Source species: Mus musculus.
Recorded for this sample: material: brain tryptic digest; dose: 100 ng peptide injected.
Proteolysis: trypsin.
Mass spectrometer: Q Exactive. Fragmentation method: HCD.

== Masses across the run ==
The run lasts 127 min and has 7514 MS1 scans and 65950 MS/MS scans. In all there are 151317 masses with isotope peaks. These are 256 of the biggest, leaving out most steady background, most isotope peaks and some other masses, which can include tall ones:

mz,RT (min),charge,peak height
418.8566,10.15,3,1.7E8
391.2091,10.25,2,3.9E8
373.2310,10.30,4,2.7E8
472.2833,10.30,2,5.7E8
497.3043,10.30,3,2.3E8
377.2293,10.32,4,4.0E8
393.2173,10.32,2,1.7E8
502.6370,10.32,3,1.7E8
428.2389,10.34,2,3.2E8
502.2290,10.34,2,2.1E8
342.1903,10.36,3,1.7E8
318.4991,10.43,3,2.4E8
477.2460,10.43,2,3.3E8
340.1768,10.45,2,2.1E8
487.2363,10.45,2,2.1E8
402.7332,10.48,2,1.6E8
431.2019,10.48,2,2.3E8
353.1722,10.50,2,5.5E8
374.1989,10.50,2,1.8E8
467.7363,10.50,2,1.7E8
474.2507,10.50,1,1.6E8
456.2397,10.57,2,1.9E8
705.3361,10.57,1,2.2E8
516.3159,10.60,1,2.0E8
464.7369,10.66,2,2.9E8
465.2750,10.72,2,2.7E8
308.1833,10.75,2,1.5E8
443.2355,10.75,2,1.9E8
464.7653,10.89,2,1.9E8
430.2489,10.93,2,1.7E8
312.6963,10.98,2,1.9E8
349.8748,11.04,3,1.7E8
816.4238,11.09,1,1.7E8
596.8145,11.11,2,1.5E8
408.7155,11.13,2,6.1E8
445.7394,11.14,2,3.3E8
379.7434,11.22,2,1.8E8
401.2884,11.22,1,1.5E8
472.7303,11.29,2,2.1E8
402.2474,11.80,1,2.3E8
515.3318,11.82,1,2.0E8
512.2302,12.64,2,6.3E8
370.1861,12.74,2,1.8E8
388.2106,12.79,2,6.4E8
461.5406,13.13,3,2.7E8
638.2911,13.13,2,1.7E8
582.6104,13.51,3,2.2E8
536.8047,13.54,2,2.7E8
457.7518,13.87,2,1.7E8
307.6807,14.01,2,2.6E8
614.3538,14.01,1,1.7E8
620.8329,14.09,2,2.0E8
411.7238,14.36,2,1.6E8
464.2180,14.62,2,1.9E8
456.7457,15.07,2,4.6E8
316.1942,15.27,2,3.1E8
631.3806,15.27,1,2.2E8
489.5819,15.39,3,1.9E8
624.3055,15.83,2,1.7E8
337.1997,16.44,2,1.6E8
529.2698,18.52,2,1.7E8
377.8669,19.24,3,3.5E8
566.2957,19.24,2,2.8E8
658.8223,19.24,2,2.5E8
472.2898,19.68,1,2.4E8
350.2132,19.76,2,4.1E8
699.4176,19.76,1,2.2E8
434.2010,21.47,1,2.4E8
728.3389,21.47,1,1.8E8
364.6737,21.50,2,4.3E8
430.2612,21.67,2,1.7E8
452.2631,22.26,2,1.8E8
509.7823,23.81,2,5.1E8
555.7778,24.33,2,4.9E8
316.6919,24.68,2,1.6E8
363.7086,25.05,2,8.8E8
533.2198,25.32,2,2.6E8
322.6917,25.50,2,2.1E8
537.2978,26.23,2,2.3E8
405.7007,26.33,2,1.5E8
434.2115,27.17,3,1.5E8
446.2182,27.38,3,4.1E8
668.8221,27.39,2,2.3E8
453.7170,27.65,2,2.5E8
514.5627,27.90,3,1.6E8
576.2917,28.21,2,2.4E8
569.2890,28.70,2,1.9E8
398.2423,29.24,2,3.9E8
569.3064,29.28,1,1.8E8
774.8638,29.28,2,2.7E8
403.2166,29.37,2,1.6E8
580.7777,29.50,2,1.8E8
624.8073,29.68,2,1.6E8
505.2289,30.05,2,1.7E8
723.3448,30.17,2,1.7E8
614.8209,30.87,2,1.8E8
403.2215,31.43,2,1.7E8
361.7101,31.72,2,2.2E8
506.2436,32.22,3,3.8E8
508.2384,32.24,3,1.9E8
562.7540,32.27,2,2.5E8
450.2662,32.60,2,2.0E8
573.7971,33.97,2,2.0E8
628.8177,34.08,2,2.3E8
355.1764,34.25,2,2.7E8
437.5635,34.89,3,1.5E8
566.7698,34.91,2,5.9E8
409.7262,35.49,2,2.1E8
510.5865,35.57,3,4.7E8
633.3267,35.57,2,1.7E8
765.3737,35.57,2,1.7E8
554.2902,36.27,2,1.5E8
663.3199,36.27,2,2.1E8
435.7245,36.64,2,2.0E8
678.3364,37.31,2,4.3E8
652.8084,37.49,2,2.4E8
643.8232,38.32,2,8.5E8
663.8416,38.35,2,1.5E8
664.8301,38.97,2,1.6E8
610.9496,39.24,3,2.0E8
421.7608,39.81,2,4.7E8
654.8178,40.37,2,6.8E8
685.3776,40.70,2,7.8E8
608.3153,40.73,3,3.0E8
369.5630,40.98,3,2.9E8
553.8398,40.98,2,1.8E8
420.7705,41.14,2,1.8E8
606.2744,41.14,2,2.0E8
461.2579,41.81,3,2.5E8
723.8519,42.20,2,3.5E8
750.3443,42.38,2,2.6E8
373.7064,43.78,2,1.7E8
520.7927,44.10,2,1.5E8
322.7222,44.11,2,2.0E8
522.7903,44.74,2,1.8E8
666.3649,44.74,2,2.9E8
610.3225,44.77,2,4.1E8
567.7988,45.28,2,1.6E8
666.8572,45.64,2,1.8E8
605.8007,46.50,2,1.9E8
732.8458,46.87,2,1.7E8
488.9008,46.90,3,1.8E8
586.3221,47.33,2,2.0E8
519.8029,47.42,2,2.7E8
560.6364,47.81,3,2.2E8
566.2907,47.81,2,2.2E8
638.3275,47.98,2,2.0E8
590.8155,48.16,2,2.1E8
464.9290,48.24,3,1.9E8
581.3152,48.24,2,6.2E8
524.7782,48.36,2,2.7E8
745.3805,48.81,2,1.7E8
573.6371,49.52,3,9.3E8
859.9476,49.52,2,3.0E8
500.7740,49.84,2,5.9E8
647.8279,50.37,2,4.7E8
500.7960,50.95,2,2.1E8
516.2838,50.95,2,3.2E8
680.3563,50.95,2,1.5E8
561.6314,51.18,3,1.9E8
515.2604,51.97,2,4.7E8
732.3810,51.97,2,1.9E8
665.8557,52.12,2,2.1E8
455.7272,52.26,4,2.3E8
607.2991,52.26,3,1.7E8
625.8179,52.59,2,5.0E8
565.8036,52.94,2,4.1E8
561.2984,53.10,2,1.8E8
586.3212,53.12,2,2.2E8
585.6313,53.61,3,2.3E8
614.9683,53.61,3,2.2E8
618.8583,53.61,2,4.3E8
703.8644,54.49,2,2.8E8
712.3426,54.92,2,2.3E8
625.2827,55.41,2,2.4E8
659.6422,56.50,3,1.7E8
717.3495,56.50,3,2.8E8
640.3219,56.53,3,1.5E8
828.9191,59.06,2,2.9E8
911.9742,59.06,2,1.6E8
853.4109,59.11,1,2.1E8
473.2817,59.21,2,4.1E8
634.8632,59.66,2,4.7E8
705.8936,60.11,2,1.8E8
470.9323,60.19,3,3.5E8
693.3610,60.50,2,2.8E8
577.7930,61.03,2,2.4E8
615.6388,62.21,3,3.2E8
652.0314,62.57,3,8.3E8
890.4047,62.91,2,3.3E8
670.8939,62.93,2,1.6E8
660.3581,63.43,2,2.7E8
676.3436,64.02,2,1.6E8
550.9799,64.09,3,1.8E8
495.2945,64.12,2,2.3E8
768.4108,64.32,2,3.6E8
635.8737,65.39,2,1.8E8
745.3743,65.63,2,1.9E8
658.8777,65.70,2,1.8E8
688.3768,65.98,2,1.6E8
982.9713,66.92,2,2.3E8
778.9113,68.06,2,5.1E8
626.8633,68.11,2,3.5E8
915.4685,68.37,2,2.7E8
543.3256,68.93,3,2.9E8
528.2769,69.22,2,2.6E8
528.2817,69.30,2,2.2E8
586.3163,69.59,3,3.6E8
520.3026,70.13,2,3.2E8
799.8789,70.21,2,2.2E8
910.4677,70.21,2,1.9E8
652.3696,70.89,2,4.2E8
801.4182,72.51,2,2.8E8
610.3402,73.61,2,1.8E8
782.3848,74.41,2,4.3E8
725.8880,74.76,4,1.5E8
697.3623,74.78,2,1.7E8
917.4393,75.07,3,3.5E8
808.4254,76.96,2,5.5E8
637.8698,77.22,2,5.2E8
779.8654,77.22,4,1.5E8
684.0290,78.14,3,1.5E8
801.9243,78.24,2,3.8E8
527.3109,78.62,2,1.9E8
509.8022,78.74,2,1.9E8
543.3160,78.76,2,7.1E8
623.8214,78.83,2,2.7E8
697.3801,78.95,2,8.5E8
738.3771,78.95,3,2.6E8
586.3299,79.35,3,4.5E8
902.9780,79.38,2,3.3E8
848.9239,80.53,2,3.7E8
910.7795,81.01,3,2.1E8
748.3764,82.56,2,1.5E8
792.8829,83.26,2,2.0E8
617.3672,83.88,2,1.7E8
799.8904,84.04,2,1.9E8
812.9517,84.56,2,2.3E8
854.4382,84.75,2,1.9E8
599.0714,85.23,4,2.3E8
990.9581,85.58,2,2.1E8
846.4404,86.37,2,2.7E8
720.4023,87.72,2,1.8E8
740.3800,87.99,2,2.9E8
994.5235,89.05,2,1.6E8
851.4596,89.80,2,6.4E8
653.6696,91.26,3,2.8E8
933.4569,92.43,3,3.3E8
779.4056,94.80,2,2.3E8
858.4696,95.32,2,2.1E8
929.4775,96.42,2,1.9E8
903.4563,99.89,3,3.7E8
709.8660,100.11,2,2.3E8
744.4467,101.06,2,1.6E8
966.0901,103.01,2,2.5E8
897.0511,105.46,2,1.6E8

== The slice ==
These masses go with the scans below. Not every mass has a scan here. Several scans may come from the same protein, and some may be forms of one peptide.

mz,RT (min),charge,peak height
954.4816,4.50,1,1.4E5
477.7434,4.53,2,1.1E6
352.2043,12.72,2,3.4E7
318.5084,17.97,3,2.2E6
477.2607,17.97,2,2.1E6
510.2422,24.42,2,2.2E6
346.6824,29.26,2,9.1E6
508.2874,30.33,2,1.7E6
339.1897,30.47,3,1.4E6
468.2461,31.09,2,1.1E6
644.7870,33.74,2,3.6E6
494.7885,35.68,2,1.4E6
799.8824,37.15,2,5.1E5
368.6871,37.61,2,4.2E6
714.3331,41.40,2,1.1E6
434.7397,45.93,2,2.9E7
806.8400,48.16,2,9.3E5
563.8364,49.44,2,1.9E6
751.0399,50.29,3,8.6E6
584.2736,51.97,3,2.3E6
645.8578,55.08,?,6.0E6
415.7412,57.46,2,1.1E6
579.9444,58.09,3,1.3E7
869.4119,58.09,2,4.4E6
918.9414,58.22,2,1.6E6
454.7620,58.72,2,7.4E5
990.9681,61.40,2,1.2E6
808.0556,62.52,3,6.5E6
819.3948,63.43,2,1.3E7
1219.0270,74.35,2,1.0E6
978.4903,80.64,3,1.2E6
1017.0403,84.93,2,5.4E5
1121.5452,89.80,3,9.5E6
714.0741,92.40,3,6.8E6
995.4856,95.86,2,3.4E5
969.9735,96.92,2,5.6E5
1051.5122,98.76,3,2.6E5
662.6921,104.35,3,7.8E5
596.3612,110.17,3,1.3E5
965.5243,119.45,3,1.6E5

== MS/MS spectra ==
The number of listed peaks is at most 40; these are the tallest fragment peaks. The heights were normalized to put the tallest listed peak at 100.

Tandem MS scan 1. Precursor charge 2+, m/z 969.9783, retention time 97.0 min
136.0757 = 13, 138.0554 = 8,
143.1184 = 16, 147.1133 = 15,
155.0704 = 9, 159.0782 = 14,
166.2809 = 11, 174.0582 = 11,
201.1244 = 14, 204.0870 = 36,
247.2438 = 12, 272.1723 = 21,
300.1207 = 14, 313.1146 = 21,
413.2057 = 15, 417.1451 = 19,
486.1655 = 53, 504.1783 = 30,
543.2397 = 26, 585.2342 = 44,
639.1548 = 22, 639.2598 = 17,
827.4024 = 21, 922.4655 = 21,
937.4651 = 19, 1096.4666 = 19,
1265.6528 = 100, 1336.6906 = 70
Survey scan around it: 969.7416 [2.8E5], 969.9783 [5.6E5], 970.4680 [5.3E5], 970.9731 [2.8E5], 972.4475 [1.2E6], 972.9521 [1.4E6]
Proposed peptide: [+42.0106]-MENSVAPFVLYSGTEPR (strong, 90%)
Assigned peaks:
272.1723	y2
922.4655	y8
1265.6528	y11
1336.6906	y12
174.0582	b1
417.1451	b3
504.1783	b4
486.1655	b4-18
585.2342	b5-18
159.0782	internal GT
136.0757	immonium Y

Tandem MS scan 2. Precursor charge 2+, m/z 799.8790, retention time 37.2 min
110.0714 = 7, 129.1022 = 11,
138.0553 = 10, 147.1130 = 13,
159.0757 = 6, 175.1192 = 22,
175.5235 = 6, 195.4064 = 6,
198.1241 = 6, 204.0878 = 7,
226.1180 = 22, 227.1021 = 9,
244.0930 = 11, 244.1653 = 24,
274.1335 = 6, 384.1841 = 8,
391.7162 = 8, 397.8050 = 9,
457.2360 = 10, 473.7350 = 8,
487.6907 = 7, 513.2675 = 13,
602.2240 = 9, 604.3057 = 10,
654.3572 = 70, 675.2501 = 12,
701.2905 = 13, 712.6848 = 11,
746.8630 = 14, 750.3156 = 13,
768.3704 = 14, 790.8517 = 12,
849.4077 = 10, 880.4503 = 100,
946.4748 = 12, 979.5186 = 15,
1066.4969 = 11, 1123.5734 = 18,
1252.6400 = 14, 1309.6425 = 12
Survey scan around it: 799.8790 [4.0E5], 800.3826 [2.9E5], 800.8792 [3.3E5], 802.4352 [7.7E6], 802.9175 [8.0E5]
Proposed peptide: SAMGEGSVPEPGPANAK (very strong, 99%)
Assigned peaks:
147.1130	y1
654.3572	y7
880.4503	y9
979.5186	y10
1123.5734	y12
1309.6425	y14
159.0757	b2
129.1022	y1-18
602.2240	b7-18
701.2905	b8-18
226.1180	internal GPA
227.1021	internal PE
244.0930	internal GEG

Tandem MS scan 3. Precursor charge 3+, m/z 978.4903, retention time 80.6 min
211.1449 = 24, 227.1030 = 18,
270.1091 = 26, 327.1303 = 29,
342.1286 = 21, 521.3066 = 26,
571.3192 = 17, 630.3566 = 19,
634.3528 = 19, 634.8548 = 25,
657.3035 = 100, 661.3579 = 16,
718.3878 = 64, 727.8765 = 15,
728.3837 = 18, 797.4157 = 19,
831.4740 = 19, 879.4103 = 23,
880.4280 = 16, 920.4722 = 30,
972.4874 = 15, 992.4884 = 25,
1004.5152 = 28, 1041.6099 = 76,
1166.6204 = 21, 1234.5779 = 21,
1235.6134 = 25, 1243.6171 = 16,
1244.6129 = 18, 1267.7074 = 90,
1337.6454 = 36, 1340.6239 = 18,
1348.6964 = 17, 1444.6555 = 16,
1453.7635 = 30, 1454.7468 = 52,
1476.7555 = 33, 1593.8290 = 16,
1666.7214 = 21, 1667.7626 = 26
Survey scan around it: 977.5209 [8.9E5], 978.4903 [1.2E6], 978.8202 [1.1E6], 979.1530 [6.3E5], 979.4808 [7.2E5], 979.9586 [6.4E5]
Proposed peptide: GC[+57.0215]HNSPLLLC[+57.0215]TSGPGDPEPLLGTVSQAR (strong, 90%)
Assigned peaks:
661.3579	y6
718.3878	y7
831.4740	y8
1041.6099	y10
521.3066	y10^2+
1267.7074	y12
634.3528	y12^2+
1593.8290	y16
797.4157	y16^2+
327.1303	b6^2+
879.4103	b8
992.4884	b9
1340.6239	b12
1666.7214	b16
972.4874	precursor-18^3+
211.1449	internal PL
227.1030	internal PE
270.1091	internal PGD
342.1286	internal DPE
634.8548	y12^2+ iso1

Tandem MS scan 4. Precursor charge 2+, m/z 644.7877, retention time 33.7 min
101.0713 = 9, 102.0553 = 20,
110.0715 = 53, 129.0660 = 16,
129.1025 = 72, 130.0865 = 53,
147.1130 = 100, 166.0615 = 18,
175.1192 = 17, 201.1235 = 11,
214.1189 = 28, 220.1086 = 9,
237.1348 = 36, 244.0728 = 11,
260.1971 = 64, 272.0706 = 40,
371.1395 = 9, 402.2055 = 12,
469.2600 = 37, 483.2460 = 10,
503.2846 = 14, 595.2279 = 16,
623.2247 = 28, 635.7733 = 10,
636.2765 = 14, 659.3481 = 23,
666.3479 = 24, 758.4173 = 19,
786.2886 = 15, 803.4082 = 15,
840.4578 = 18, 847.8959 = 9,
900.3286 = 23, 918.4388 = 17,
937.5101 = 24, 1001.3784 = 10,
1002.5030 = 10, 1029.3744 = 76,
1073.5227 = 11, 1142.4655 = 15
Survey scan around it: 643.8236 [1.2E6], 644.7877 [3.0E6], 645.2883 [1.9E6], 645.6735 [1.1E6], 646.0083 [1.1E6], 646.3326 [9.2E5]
Proposed peptide: [-17.0265]-QC[+57.0215]VDHYNEIK (very strong, 99%)
Assigned peaks:
147.1130	y1
260.1971	y2
503.2846	y4
666.3479	y5
803.4082	y6
402.2055	y6^2+
918.4388	y7
272.0706	b2
371.1395	b3
623.2247	b5
786.2886	b6
900.3286	b7
1029.3744	b8
1142.4655	b9
129.1025	y1-18
130.0865	y1-17
244.0728	a2
595.2279	a5
1001.3784	a8
636.2765	precursor-17^2+
101.0713	immonium Q
102.0553	immonium E
110.0715	immonium H

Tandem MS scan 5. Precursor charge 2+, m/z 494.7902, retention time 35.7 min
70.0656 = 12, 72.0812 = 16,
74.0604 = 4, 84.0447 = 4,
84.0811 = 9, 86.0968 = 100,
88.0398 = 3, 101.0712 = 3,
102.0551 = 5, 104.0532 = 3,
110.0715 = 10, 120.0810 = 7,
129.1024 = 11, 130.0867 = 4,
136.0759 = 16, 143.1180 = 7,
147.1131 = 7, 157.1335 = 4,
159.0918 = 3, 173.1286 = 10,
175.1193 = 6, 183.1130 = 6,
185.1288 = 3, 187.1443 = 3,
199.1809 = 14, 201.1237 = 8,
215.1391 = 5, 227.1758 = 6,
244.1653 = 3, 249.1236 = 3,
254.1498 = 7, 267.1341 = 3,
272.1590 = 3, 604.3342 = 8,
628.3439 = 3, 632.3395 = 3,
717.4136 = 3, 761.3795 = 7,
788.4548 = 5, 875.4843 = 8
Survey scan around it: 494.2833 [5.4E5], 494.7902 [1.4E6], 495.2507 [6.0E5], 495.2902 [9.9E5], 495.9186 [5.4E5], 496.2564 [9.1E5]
Proposed peptide: ISAIASAEVK (very strong, 99%)
Assigned peaks:
147.1131	y1
604.3342	y6
717.4136	y7
788.4548	y8
875.4843	y9
201.1237	b2
272.1590	b3
129.1024	y1-18
130.0867	y1-17
183.1130	b2-18
254.1498	b3-18
173.1286	a2
244.1653	a3
157.1335	internal AI-28
185.1288	internal AI
72.0812	immonium V
84.0447	immonium E-18
84.0811	immonium K-17
86.0968	immonium L/I
102.0551	immonium E

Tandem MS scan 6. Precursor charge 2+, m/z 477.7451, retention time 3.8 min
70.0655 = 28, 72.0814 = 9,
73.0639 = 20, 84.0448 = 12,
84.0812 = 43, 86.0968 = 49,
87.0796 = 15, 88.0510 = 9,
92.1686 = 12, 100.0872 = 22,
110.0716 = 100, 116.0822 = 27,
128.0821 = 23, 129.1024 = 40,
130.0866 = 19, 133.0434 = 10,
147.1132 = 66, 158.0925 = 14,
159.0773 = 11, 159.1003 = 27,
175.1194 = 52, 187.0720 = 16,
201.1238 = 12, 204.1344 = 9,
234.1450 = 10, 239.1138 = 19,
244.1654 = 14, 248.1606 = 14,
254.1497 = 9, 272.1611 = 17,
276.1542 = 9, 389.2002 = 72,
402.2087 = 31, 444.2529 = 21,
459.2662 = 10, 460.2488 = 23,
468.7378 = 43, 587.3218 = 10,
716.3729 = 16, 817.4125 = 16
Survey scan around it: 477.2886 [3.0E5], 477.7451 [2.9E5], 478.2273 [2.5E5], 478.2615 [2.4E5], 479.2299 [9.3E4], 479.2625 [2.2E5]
Proposed peptide: HTEAAAAQR (very strong, 99%)
Assigned peaks:
175.1194	y1
587.3218	y6
716.3729	y7
817.4125	y8
239.1138	b2
158.0925	y1-17
468.7378	precursor-18^2+
84.0448	immonium E-18
110.0716	immonium H

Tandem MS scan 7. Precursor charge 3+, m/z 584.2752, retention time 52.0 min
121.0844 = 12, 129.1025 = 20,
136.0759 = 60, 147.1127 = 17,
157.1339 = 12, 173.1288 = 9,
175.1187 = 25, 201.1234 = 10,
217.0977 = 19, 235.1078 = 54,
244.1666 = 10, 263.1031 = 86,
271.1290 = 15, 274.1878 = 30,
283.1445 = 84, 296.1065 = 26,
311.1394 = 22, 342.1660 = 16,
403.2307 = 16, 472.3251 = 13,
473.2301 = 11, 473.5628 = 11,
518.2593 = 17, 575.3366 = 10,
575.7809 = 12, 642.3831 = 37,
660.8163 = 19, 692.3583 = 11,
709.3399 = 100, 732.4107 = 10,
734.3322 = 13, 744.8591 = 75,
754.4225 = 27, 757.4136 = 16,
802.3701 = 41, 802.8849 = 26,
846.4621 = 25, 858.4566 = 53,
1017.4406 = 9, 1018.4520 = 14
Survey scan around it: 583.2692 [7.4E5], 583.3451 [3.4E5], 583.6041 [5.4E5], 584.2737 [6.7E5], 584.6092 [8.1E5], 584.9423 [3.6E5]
Proposed peptide: FDAPFRPADTDDEVR (very strong, 99%)
Assigned peaks:
175.1187	y1
274.1878	y2
403.2307	y3
518.2593	y4
734.3322	y6
1017.4406	y9
660.8163	y11^2+
709.3399	y12^2+
473.2301	y12^3+
744.8591	y13^2+
802.3701	y14^2+
263.1031	b2
235.1078	a2
473.5628	y12^3+ iso1

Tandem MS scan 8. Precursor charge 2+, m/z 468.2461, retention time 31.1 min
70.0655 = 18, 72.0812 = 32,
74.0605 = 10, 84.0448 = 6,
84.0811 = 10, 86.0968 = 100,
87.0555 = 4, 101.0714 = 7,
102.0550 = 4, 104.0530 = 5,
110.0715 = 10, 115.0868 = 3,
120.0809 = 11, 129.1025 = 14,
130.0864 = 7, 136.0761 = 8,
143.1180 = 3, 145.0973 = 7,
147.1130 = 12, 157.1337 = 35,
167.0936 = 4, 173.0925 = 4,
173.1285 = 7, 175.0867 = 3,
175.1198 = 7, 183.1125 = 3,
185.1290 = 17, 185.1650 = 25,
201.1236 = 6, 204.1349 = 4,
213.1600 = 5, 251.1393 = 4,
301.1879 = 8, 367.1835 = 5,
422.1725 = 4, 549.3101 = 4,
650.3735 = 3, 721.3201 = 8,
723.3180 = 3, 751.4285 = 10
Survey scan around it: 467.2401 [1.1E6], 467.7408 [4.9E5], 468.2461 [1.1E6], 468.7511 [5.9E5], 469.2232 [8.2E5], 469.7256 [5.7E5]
Proposed peptide: IVGMLC[+57.0215]DK (weak, 55%) / LVGSVDSMK (very weak, 30%)
Different peptides fit this precursor.
Assigned peaks under the best match:
147.1130	y1
422.1725	y3
723.3180	y6
213.1600	b2
129.1025	y1-18
130.0864	y1-17
185.1650	a2
72.0812	immonium V
84.0811	immonium K-17
86.0968	immonium L/I
104.0530	immonium M

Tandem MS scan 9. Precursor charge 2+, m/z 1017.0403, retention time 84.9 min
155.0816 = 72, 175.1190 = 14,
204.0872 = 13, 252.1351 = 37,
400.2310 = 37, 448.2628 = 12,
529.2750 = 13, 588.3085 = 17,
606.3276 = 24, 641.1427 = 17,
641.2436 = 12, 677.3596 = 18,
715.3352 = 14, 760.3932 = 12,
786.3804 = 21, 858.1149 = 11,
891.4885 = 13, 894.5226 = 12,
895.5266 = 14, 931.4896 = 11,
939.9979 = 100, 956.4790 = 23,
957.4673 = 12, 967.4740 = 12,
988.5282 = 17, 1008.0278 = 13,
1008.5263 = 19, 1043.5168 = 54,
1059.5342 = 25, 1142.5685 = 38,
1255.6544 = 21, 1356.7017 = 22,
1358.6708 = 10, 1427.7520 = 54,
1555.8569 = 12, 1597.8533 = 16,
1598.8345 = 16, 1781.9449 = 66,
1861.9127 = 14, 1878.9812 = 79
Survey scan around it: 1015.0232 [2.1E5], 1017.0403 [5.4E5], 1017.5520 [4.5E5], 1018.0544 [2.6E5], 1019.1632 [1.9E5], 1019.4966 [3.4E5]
Proposed peptide: GPPPSGIATLVSGIAGEEPQR (very strong, 99%)
Assigned peaks:
175.1190	y1
400.2310	y3
529.2750	y4
715.3352	y6
786.3804	y7
956.4790	y9
1043.5168	y10
1142.5685	y11
1255.6544	y12
1356.7017	y13
1427.7520	y14
1597.8533	y16
1781.9449	y18
1878.9812	y19
939.9979	y19^2+
988.5282	y20^2+
155.0816	b2
252.1351	b3
606.3276	b7
677.3596	b8
891.4885	b10
931.4896	y19-17^2+
588.3085	b7-18
760.3932	b9-18
1008.0278	precursor-18^2+
1008.5263	precursor-17^2+

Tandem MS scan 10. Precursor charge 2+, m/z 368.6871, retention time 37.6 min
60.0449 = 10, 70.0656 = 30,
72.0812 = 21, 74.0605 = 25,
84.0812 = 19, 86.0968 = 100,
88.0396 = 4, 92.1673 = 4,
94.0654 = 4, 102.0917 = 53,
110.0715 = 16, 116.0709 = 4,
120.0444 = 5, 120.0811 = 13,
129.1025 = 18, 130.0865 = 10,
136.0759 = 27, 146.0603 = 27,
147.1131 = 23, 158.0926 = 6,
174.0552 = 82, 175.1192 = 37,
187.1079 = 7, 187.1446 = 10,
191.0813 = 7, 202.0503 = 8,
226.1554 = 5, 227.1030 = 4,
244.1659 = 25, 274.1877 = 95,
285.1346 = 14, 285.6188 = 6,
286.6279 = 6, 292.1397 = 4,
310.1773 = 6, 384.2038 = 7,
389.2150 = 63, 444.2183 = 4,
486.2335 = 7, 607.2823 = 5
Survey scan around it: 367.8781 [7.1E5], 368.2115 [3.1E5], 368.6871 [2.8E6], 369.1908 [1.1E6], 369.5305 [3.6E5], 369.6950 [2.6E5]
Proposed peptide: LM[+15.9949]SGANK (weak, 60%) / SPYSGPK picked at isotope +1 (very weak, 5%)
Different peptides fit this precursor.
Assigned peaks under the best match:
147.1131	y1
389.2150	y4
129.1025	y1-18
130.0865	y1-17
60.0449	immonium S
84.0812	immonium K-17
86.0968	immonium L/I

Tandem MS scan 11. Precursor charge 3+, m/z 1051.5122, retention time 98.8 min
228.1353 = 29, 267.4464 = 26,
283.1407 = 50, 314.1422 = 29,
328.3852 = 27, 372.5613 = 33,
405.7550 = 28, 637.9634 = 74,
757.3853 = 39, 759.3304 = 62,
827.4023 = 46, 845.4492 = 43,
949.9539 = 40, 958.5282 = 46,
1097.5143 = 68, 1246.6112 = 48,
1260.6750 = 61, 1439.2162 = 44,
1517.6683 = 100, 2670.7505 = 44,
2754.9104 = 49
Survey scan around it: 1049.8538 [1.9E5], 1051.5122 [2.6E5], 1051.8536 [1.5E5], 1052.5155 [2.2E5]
Proposed peptide: TPDSLIAFIPGQPSPIPEVSEESEEEEPK picked at isotope +1 (weak, 60%)
Assigned peaks:
1517.6683	y13
759.3304	y13^2+
1097.5143	y20^2+
314.1422	b3
845.4492	b8
958.5282	b9
283.1407	internal PGQ

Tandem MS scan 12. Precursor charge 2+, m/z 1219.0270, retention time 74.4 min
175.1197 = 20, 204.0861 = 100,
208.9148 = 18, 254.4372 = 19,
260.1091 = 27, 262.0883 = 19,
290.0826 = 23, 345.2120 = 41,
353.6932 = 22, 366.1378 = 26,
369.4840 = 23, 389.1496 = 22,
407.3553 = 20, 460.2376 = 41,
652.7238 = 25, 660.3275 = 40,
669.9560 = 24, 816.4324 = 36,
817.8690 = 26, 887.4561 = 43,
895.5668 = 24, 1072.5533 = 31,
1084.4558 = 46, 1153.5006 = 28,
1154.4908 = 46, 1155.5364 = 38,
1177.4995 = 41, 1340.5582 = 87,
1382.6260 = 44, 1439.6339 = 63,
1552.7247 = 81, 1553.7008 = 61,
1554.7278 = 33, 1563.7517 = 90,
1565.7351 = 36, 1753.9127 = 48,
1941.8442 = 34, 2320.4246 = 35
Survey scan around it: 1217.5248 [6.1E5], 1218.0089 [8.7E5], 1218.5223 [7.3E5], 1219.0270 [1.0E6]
Proposed peptide: MSEM[+15.9949]C[+57.0215]EVLVYDSWEAEDPTK picked at isotope +2 (moderate, 75%) / M[+15.9949]SEMC[+57.0215]EVLVYDSWEAEDPTK picked at isotope +2 (very weak, 15%)
The peaks do not settle the modification site.
Assigned peaks under the best match:
345.2120	y3
460.2376	y4
660.3275	y6
1177.4995	y10
1340.5582	y11
1439.6339	y12
1552.7247	y13
817.8690	y14-17^2+
389.1496	internal C[+57.0215]EV

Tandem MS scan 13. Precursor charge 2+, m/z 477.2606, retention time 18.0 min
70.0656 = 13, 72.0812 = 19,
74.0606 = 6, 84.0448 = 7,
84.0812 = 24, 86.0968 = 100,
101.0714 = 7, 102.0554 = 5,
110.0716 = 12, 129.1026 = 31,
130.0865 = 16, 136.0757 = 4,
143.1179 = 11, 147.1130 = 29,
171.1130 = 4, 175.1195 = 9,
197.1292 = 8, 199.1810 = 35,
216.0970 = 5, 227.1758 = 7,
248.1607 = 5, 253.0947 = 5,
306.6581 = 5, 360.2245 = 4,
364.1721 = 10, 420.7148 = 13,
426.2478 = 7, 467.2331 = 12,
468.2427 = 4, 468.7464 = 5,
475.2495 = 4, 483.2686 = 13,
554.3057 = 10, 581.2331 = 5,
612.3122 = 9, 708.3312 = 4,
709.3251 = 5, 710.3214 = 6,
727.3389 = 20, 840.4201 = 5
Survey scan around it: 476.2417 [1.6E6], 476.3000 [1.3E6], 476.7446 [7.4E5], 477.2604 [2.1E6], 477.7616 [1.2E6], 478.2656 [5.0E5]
Proposed peptide: LLDHDNVK (very strong, 99%)
Assigned peaks:
147.1130	y1
360.2245	y3
475.2495	y4
612.3122	y5
306.6581	y5^2+
727.3389	y6
364.1721	y6^2+
840.4201	y7
420.7148	y7^2+
227.1758	b2
708.3312	b6
129.1026	y1-18
130.0865	y1-17
709.3251	y6-18
199.1810	a2
468.7464	precursor-17^2+
253.0947	internal DH
72.0812	immonium V
84.0812	immonium K-17
86.0968	immonium L/I
110.0716	immonium H

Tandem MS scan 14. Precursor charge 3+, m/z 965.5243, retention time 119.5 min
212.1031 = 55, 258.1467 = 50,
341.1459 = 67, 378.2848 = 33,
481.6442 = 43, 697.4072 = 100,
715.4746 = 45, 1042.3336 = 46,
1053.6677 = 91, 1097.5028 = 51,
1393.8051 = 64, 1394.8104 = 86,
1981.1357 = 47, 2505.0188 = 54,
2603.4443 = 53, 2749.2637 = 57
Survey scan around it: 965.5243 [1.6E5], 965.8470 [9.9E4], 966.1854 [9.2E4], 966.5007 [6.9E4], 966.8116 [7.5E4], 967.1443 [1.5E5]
Proposed peptide: SVAFPC[+57.0215]ISTGIYGFPNEPAAVIALGTIK picked at isotope +1 (weak, 60%)
Assigned peaks:
715.4746	y7
1053.6677	y11
1393.8051	y14
697.4072	y14^2+
258.1467	b3
341.1459	internal PNE
1394.8104	y14 iso1

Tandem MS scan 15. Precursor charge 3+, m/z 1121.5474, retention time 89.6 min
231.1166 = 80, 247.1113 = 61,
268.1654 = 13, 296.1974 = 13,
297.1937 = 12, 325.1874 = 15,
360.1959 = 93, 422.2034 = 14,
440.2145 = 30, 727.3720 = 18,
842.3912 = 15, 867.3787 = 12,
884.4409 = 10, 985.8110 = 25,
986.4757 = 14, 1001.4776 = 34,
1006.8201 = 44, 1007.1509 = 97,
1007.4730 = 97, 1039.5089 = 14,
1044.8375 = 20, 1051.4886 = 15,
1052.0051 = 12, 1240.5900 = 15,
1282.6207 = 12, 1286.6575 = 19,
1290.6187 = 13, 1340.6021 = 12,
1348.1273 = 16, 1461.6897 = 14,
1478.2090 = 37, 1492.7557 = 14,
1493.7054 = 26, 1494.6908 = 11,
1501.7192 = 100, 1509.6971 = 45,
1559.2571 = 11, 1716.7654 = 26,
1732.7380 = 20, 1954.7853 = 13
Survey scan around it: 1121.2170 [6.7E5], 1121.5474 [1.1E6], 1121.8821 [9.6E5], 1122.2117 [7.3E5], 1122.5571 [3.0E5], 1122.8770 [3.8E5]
Proposed peptide: MVIPGGIDVNTYLQKPSQ[+0.9840]GM[+15.9949]TSADDFFQGTK (weak, 45%) / MVIPGGIDVN[+0.9840]TYLQKPSQGM[+15.9949]TSADDFFQGTK (very weak, 15%) / MVIPGGIDVNTYLQ[+0.9840]KPSQGM[+15.9949]TSADDFFQGTK (very weak, 15%) / MVIPGGIDVNTYLQKPSQGM[+15.9949]TSADDFFQ[+0.9840]GTK (very weak, 5%)
The peaks do not settle the modification site.
Assigned peaks under the best match:
727.3720	y6
842.3912	y7
867.3787	y16^2+
1052.0051	y19^2+
1290.6187	y23^2+
1348.1273	y24^2+
1461.6897	y27^2+
1007.1509	y28^3+
1044.8375	y29^3+
231.1166	b2
1501.7192	y28-17^2+
325.1874	internal IPGG

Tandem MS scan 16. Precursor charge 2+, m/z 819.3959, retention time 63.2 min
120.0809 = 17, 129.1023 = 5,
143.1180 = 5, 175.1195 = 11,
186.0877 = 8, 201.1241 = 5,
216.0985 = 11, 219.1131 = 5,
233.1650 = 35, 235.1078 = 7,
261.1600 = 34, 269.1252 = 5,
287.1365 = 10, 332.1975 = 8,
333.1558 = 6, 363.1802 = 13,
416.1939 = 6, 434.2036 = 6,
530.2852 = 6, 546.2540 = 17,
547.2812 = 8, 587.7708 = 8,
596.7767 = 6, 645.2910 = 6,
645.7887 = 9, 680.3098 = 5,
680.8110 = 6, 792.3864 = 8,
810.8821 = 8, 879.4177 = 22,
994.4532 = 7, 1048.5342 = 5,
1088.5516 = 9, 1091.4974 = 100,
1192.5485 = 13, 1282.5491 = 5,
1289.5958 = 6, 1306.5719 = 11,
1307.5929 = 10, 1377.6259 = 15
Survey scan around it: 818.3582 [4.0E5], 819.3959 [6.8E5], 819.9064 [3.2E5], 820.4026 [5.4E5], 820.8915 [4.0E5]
Proposed peptide: IFANTPDSGC[+57.0215]VLGMR (very strong, 99%)
Assigned peaks:
175.1195	y1
363.1802	y3
792.3864	y7
879.4177	y8
994.4532	y9
1091.4974	y10
546.2540	y10^2+
1192.5485	y11
596.7767	y11^2+
1377.6259	y13
261.1600	b2
332.1975	b3
587.7708	y11-18^2+
645.2910	y12-17^2+
680.3098	y13-18^2+
680.8110	y13-17^2+
233.1650	a2
810.8821	precursor-17^2+
186.0877	internal AN
216.0985	internal NT
219.1131	internal FA
269.1252	internal ANT-18
287.1365	internal ANT
333.1558	internal FAN
434.2036	internal FANT
120.0809	immonium F
645.7887	y12-17^2+ iso1

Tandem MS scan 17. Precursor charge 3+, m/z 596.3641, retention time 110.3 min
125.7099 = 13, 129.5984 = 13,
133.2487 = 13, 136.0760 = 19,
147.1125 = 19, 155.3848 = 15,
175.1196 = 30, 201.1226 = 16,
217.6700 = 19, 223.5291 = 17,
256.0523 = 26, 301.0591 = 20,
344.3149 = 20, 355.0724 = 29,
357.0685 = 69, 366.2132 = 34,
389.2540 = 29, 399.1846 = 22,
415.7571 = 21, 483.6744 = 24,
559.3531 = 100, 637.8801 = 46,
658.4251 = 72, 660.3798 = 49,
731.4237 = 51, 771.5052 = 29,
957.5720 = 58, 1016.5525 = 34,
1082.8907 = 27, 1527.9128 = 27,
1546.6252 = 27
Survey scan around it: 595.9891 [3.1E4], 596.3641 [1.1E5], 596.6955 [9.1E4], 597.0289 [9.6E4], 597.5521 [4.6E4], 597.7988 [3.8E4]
Proposed peptide: HLPVVNAVGEIVGIITR (very strong, 99%)
Assigned peaks:
175.1196	y1
389.2540	y3
559.3531	y5
658.4251	y6
771.5052	y7
957.5720	y9
660.3798	b6
731.4237	b7
366.2132	b7^2+
1016.5525	b10

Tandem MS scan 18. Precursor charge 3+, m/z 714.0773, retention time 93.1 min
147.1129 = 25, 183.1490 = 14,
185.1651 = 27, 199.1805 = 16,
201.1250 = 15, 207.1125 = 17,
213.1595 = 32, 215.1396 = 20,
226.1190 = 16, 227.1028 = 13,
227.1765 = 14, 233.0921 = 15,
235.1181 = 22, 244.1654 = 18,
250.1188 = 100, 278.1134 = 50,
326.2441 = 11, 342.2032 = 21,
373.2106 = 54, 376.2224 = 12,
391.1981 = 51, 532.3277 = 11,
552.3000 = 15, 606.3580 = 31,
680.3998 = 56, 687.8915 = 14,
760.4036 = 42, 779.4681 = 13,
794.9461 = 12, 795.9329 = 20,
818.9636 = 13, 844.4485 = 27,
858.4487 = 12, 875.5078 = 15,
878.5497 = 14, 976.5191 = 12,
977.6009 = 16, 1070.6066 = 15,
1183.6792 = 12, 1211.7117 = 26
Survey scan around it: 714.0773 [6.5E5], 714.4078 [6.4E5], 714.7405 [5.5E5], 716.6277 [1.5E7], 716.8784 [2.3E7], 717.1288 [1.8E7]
Proposed peptide: NYLLVYYPHVVVPPLPEK (strong, 90%)
Assigned peaks:
147.1129	y1
373.2106	y3
680.3998	y6
779.4681	y7
878.5497	y8
977.6009	y9
1211.7117	y11
606.3580	y11^2+
687.8915	y12^2+
818.9636	y14^2+
875.5078	y15^2+
278.1134	b2
391.1981	b3
250.1188	a2
185.1651	internal LV-28
199.1805	internal LL-28
213.1595	internal LV
227.1028	internal PE
227.1765	internal LL
235.1181	internal PH
326.2441	internal LLV
376.2224	internal LVY
532.3277	internal PHVVV

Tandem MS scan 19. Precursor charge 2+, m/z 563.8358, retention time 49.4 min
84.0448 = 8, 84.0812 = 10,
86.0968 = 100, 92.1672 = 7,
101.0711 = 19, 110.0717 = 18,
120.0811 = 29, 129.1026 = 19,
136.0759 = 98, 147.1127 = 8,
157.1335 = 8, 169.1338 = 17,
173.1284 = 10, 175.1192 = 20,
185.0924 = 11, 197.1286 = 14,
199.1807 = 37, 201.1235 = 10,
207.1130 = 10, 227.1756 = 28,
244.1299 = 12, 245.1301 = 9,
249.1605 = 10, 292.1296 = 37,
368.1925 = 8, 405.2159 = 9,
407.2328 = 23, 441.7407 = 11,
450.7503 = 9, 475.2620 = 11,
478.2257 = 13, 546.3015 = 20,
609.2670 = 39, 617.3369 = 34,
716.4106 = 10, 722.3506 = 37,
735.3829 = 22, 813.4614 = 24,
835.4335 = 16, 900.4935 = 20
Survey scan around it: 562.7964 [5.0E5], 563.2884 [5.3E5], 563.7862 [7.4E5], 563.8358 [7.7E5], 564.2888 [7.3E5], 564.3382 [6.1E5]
Proposed peptide: LLSPVAAASAAR (very strong, 99%)
Assigned peaks:
175.1192	y1
475.2620	y5
546.3015	y6
617.3369	y7
716.4106	y8
813.4614	y9
407.2328	y9^2+
900.4935	y10
450.7503	y10^2+
227.1756	b2
441.7407	y10-18^2+
199.1807	a2
169.1338	internal PV-28
173.1284	internal LS-28
185.0924	internal SP
197.1286	internal PV
201.1235	internal LS
86.0968	immonium L/I
Another precursor seems to contribute: GAYLLMESSR [z=2] - b3 292.1296, b4 405.2159, y4 478.2257, y5 609.2670, y6 722.3506, y7 835.4335

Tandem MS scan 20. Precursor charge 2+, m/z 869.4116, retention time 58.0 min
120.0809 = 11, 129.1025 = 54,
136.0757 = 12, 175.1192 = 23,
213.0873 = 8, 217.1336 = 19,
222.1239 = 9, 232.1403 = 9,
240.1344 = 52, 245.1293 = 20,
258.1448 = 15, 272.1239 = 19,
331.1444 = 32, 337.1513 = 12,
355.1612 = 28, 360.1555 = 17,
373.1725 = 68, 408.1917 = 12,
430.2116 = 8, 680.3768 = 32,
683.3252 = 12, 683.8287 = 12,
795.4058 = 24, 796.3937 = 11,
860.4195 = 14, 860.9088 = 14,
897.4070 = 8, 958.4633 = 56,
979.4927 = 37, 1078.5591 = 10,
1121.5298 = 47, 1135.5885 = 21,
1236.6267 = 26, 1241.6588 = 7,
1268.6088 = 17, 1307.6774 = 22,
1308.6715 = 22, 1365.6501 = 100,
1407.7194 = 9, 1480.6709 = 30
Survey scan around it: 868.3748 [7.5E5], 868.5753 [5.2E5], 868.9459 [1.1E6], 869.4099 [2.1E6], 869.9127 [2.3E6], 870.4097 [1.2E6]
Proposed peptide: EKDPFYYDYQTLR (very strong, 99%)
Assigned peaks:
175.1192	y1
680.3768	y5
795.4058	y6
958.4633	y7
1121.5298	y8
1268.6088	y9
1365.6501	y10
683.3252	y10^2+
1480.6709	y11
258.1448	b2
373.1725	b3
240.1344	b2-18
355.1612	b3-18
860.9088	precursor-17^2+
213.0873	internal DP
217.1336	internal PF-28
245.1293	internal PF
360.1555	internal DPF
408.1917	internal PFY
120.0809	immonium F
136.0757	immonium Y
683.8287	y10^2+ iso1
Another precursor seems to contribute: MAQVATGVGSNQITFGR [z=2] - y2 232.1403, b3 331.1444, b4 430.2116, y9 979.4927, y10 1078.5591, y11 1135.5885, y13 1307.6774

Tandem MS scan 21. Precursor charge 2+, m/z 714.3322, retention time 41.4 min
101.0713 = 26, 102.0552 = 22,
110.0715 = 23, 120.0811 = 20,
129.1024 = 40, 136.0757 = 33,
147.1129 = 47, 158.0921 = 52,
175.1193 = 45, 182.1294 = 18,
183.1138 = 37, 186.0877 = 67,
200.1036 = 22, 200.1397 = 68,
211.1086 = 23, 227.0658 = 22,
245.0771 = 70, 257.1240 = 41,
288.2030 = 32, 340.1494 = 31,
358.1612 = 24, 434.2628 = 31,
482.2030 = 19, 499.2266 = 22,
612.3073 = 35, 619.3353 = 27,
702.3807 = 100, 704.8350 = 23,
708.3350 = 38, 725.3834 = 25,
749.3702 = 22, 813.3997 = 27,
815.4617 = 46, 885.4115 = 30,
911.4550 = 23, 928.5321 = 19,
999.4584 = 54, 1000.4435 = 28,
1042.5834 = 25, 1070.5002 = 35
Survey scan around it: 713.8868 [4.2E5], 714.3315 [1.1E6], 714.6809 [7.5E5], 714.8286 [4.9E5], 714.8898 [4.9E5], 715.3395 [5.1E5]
Proposed peptide: EDLANC[+57.0215]YQSSLK (very strong, 99%)
Assigned peaks:
147.1129	y1
434.2628	y4
725.3834	y6
885.4115	y7
999.4584	y8
1070.5002	y9
245.0771	b2
358.1612	b3
129.1024	y1-18
227.0658	b2-18
340.1494	b3-18
102.0552	a1
101.0713	immonium Q
136.0757	immonium Y

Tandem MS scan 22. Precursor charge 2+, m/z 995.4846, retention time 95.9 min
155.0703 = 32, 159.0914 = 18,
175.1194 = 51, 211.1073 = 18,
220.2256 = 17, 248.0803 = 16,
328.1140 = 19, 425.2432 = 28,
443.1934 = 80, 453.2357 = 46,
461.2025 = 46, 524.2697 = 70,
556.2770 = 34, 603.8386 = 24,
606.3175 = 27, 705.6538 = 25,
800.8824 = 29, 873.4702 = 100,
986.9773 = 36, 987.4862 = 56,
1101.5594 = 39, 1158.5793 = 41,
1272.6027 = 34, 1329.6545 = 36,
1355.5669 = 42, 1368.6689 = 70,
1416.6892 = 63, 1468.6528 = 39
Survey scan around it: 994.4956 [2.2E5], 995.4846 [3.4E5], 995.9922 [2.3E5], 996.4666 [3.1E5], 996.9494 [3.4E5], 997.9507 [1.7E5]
Proposed peptide: [-17.0265]-QVYSLSGNGPMPGLHFFR (very strong, 99%)
Assigned peaks:
175.1194	y1
606.3175	y4
873.4702	y7
1101.5594	y9
1158.5793	y10
1329.6545	y12
1416.6892	y13
211.1073	b2
461.2025	b4
987.4862	y8-17
443.1934	b4-18
556.2770	b5-18
986.9773	precursor-17^2+

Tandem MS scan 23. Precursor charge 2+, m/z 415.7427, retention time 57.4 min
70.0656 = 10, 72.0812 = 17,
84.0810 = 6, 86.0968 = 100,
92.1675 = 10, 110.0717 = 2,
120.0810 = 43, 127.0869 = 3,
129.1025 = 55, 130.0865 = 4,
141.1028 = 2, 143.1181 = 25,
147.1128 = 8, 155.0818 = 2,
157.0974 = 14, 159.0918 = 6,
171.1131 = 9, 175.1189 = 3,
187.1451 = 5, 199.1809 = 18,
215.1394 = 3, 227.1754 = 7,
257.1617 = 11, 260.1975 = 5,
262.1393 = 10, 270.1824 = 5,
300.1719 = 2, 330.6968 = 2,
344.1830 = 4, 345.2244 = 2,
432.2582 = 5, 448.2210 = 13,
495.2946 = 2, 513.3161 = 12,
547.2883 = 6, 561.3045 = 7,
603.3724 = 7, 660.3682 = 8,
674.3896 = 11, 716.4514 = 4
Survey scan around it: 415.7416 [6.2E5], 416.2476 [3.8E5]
Proposed peptide: GVLLWDK (very strong, 99%)
Assigned peaks:
147.1128	y1
262.1393	y2
448.2210	y3
561.3045	y4
674.3896	y5
157.0974	b2
270.1824	b3
130.0865	y1-17
129.1025	a2
199.1809	internal LL-28
227.1754	internal LL
300.1719	internal LW
72.0812	immonium V
84.0810	immonium K-17
86.0968	immonium L/I
159.0918	immonium W

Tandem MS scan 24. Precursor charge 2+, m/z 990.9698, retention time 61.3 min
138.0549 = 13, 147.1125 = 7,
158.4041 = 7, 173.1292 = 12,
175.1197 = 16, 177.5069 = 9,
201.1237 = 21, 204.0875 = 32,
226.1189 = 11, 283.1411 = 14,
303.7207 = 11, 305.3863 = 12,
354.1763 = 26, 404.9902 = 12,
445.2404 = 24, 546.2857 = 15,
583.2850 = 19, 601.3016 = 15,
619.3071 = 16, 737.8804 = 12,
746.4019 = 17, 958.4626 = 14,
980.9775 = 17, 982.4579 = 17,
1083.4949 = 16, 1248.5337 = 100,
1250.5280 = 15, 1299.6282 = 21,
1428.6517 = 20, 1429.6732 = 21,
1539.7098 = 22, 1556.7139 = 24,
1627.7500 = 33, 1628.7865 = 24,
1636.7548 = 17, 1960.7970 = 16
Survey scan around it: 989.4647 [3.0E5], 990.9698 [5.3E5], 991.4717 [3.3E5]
Proposed peptide: GPQAAQEQDFYTVELER (very strong, 99%)
Assigned peaks:
175.1197	y1
546.2857	y4
746.4019	y6
1299.6282	y10
1428.6517	y11
1556.7139	y12
1627.7500	y13
283.1411	b3
354.1763	b4
1539.7098	y12-17
982.4579	precursor-17^2+

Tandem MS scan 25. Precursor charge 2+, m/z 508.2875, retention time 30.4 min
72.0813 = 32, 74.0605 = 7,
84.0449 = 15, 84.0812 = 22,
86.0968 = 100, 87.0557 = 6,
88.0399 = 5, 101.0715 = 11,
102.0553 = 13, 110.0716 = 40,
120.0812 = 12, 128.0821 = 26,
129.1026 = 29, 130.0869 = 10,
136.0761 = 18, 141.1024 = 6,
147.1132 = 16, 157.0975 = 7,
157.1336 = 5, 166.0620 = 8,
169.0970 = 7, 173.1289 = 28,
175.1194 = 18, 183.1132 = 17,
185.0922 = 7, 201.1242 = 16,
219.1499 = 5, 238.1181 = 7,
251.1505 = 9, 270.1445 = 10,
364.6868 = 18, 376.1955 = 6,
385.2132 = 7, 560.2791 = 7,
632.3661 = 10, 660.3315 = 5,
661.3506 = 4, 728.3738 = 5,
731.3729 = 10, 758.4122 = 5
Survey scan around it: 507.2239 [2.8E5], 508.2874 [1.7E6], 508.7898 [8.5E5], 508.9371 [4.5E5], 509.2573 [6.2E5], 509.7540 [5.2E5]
Proposed peptide: FVHPTLSSK (strong, 90%)
Assigned peaks:
147.1132	y1
632.3661	y6
385.2132	y7^2+
129.1026	y1-18
130.0869	y1-17
219.1499	a2
72.0813	immonium V
74.0605	immonium T
84.0812	immonium K-17
86.0968	immonium L/I
110.0716	immonium H
120.0812	immonium F

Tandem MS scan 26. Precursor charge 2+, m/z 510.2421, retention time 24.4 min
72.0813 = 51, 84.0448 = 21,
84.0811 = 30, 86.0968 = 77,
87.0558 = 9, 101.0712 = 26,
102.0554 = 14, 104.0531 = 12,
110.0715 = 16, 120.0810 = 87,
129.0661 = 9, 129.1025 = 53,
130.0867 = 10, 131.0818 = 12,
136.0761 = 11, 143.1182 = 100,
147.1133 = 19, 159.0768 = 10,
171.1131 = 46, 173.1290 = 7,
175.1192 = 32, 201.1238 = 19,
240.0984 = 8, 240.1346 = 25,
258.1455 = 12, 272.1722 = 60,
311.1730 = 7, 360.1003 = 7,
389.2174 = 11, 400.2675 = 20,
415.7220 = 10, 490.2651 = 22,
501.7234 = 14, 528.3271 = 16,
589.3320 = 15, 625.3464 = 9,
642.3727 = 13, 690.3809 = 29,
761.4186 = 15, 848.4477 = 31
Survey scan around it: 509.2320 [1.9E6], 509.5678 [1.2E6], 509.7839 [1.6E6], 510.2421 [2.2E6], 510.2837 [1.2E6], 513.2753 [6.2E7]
Proposed peptide: C[+39.9949]SFNQKPR (moderate, 70%)
Assigned peaks:
175.1192	y1
272.1722	y2
400.2675	y3
528.3271	y4
642.3727	y5
625.3464	y5-17
360.1003	b3-18
501.7234	precursor-17^2+
84.0448	immonium Q-17
84.0811	immonium K-17
87.0558	immonium N
101.0712	immonium Q
120.0810	immonium F

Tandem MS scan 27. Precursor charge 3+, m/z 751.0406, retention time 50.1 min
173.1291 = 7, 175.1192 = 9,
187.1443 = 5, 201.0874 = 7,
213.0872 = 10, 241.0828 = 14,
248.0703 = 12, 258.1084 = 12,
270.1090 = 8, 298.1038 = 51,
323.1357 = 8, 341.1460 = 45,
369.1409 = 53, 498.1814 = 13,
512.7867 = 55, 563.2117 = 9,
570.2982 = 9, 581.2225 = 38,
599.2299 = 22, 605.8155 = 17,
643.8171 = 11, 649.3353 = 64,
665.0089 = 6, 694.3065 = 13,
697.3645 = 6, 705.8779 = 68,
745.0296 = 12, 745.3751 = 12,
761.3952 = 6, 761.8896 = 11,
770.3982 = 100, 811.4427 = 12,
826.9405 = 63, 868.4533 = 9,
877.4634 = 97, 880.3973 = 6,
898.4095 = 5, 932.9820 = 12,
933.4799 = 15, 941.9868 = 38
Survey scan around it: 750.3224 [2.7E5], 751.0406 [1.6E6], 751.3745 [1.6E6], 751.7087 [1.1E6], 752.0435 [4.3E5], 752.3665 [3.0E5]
Proposed peptide: [-17.0265]-QEGAETLELSADGRPVTTHTR (very strong, 99%)
Assigned peaks:
175.1192	y1
811.4427	y7
512.7867	y9^2+
570.2982	y10^2+
605.8155	y11^2+
649.3353	y12^2+
705.8779	y13^2+
770.3982	y14^2+
826.9405	y15^2+
877.4634	y16^2+
941.9868	y17^2+
241.0828	b2
298.1038	b3
369.1409	b4
498.1814	b5
599.2299	b6
697.3645	y6-17
761.3952	y14-18^2+
761.8896	y14-17^2+
868.4533	y16-18^2+
932.9820	y17-18^2+
933.4799	y17-17^2+
581.2225	b6-18
694.3065	b7-18
213.0872	a2
270.1090	a3
341.1460	a4
745.0296	precursor-18^3+
201.0874	internal AE
258.1084	internal EGA

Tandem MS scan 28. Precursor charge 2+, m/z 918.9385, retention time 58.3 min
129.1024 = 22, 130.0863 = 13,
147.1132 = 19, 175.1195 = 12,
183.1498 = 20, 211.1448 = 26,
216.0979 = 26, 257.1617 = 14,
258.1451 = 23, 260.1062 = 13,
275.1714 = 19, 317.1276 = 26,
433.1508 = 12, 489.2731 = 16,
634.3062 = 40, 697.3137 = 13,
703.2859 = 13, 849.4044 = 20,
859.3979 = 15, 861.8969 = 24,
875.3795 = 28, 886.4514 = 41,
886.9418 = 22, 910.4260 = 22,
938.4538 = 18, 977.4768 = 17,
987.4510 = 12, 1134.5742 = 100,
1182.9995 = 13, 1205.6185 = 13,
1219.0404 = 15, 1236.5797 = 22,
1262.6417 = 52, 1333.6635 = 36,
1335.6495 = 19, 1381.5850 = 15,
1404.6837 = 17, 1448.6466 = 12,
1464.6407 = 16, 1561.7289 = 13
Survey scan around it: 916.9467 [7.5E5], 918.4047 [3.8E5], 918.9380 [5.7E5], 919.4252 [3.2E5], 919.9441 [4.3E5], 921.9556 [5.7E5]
Proposed peptide: SGQC[+57.0215]AAGAPVLQFTNC[+57.0215]R (very strong, 99%)
Assigned peaks:
175.1195	y1
697.3137	y5
938.4538	y7
1134.5742	y9
1205.6185	y10
1262.6417	y11
1333.6635	y12
1404.6837	y13
433.1508	b4
703.2859	b8
910.4260	precursor-17^2+

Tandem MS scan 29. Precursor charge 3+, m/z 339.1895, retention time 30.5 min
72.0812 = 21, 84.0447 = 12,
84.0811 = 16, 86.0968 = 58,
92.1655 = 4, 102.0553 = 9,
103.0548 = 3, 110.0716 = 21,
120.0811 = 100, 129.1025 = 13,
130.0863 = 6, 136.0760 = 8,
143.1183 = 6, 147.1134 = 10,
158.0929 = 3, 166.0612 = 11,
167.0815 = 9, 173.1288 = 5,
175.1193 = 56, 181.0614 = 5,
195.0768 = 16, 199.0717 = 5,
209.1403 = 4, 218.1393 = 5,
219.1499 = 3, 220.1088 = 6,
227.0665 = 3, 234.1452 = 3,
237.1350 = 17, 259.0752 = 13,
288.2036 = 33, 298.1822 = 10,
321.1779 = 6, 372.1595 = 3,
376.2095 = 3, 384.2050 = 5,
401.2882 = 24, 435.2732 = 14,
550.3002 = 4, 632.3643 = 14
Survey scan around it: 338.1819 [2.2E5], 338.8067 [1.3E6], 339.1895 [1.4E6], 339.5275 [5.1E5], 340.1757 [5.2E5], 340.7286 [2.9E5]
Proposed peptide: FVHPTLSSK (very strong, 99%)
Assigned peaks:
147.1134	y1
234.1452	y2
321.1779	y3
632.3643	y6
384.2050	b3
129.1025	y1-18
130.0863	y1-17
376.2095	y7-18^2+
219.1499	a2
209.1403	internal VH-28
237.1350	internal VH
72.0812	immonium V
84.0811	immonium K-17
86.0968	immonium L/I
110.0716	immonium H
120.0811	immonium F

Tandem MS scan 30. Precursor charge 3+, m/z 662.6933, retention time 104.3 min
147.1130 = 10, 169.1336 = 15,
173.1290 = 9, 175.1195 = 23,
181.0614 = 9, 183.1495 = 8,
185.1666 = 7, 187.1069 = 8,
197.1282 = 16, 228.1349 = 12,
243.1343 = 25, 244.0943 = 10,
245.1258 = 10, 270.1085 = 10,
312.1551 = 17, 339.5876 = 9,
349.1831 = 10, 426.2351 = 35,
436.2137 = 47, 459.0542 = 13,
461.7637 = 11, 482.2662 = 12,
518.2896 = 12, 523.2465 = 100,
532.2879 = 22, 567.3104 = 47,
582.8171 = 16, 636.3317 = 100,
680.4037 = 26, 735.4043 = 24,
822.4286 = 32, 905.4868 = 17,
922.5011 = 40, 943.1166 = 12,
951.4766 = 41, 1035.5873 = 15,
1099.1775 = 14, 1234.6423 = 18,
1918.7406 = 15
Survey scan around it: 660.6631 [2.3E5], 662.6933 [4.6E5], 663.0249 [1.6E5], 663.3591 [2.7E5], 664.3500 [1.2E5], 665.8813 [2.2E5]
Proposed peptide: PVGVDVINGALESVLSSSSR (very strong, 99%)
Assigned peaks:
175.1195	y1
349.1831	y3
436.2137	y4
523.2465	y5
636.3317	y6
735.4043	y7
822.4286	y8
951.4766	y9
197.1282	b2
567.3104	b6
680.4037	b7
922.5011	b10
1035.5873	b11
245.1258	y2-17
1234.6423	b13-17
169.1336	a2
187.1069	internal SV
228.1349	internal IN
243.1343	internal LE

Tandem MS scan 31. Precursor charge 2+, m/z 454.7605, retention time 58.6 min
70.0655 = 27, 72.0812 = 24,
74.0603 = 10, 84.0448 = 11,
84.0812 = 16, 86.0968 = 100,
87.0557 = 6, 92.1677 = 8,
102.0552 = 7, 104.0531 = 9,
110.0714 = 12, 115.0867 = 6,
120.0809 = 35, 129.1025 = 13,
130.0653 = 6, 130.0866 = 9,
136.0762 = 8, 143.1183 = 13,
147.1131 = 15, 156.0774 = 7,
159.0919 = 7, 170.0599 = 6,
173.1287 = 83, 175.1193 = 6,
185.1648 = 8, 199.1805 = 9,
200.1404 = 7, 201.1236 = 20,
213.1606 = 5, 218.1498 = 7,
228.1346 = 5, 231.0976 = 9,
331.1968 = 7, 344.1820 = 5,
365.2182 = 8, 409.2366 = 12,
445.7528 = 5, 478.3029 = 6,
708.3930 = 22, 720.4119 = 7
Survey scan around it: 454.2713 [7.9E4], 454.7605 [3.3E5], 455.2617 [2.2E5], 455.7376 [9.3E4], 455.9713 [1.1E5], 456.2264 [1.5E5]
Proposed peptide: SLTELFAK (very strong, 99%)
Assigned peaks:
147.1131	y1
218.1498	y2
365.2182	y3
478.3029	y4
708.3930	y6
201.1236	b2
129.1025	y1-18
130.0866	y1-17
200.1404	y2-18
173.1287	a2
445.7528	precursor-18^2+
231.0976	internal TE
344.1820	internal LTE
74.0603	immonium T
84.0448	immonium E-18
84.0812	immonium K-17
86.0968	immonium L/I
102.0552	immonium E
120.0809	immonium F

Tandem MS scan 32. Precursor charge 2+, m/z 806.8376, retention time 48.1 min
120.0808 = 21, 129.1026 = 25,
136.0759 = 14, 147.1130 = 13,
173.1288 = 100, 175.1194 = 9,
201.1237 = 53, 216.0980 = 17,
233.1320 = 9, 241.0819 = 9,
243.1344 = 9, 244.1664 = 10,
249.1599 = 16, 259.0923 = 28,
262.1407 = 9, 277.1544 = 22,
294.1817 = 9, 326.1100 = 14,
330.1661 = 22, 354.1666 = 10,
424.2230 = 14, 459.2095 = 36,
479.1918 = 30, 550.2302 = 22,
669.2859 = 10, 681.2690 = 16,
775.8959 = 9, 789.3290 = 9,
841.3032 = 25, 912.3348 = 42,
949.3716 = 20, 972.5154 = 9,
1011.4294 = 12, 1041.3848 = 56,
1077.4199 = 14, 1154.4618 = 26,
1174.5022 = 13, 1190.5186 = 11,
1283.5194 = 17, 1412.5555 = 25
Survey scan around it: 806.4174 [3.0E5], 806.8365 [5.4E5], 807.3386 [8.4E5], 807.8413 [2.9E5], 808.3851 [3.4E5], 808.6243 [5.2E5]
Proposed peptide: TVEEIEAC[+57.0215]MAGC[+57.0215]DK (very strong, 99%)
Assigned peaks:
147.1130	y1
262.1407	y2
479.1918	y4
550.2302	y5
681.2690	y6
841.3032	y7
912.3348	y8
1041.3848	y9
1154.4618	y10
1283.5194	y11
1412.5555	y12
201.1237	b2
330.1661	b3
459.2095	b4
129.1026	y1-18
173.1288	a2
241.0819	internal EE-18
243.1344	internal EI
259.0923	internal EE

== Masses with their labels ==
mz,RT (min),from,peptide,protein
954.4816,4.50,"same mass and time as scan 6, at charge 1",HTEAAAAQR,Hnrnpd
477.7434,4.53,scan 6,HTEAAAAQR,Hnrnpd
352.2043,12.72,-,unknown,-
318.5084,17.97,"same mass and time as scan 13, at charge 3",LLDHDNVK,Gdap1
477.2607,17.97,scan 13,LLDHDNVK,Gdap1
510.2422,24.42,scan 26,C[+39.9949]SFNQKPR (uncertain),"Fxyd6, if the peptide is right"
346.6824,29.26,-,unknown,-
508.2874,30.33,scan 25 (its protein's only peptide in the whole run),FVHPTLSSK,Reep1 (rests on one peptide)
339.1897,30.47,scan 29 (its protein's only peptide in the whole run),FVHPTLSSK,Reep1 (rests on one peptide)
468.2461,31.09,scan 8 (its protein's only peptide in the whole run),IVGMLC[+57.0215]DK (uncertain),"RIKEN cDNA 4921504E06 gene (Q8CET2), if the peptide is right (rests on one peptide)"
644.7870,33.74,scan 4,[-17.0265]-QC[+57.0215]VDHYNEIK,Ndufa10
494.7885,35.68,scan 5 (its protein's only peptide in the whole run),ISAIASAEVK,Rasa3 (rests on one peptide)
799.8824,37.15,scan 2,SAMGEGSVPEPGPANAK,Apbb1
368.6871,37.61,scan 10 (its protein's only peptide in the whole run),LM[+15.9949]SGANK (uncertain),"Erich2, if the peptide is right (rests on one peptide)"
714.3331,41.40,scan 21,EDLANC[+57.0215]YQSSLK,Macrod2
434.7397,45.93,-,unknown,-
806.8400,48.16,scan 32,TVEEIEAC[+57.0215]MAGC[+57.0215]DK,Pepd
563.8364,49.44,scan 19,LLSPVAAASAAR,Dagla
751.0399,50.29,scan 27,[-17.0265]-QEGAETLELSADGRPVTTHTR,Slc17a7
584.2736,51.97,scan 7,FDAPFRPADTDDEVR,Grm2
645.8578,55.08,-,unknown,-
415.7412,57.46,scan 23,GVLLWDK,Nt5dc3
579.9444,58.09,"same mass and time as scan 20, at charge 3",EKDPFYYDYQTLR,Fxyd6
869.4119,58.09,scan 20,EKDPFYYDYQTLR,Fxyd6
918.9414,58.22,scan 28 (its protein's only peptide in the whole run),SGQC[+57.0215]AAGAPVLQFTNC[+57.0215]R,Amdhd2 (rests on one peptide)
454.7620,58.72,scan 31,SLTELFAK,Trnt1
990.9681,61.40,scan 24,GPQAAQEQDFYTVELER,Magi1
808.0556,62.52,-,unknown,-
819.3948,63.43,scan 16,IFANTPDSGC[+57.0215]VLGMR,Pfkm
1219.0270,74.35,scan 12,MSEM[+15.9949]C[+57.0215]EVLVYDSWEAEDPTK picked at isotope +2 (site uncertain),Ndufa10
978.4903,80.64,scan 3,GC[+57.0215]HNSPLLLC[+57.0215]TSGPGDPEPLLGTVSQAR,Sik3
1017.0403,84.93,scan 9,GPPPSGIATLVSGIAGEEPQR,Dctn1
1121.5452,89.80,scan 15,MVIPGGIDVNTYLQKPSQ[+0.9840]GM[+15.9949]TSADDFFQGTK (only a guess),"Crmp1, if the peptide is right"
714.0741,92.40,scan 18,NYLLVYYPHVVVPPLPEK,Snx4
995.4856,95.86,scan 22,[-17.0265]-QVYSLSGNGPMPGLHFFR,Dgkb
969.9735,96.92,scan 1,[+42.0106]-MENSVAPFVLYSGTEPR,Kbtbd11
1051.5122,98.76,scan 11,TPDSLIAFIPGQPSPIPEVSEESEEEEPK picked at isotope +1 (uncertain),"Ank3, if the peptide is right"
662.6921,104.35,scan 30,PVGVDVINGALESVLSSSSR,Apbb1
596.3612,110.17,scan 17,HLPVVNAVGEIVGIITR,Clcn6
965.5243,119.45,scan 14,SVAFPC[+57.0215]ISTGIYGFPNEPAAVIALGTIK picked at isotope +1 (uncertain),"Macrod2, if the peptide is right"

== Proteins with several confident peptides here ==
- Scans 2 and 30: 2 peptides of Amyloid beta precursor protein binding family B member 1 (Apbb1, Q9QXJ1). These scans cover residues 52-68 and 556-575 of its 710 residues.
- Scans 4 and 12: 2 peptides of NADH dehydrogenase [ubiquinone] 1 alpha subcomplex subunit 10, mitochondrial (Ndufa10, Q99LC3). These scans cover residues 182-191 and 249-268 of its 355 residues.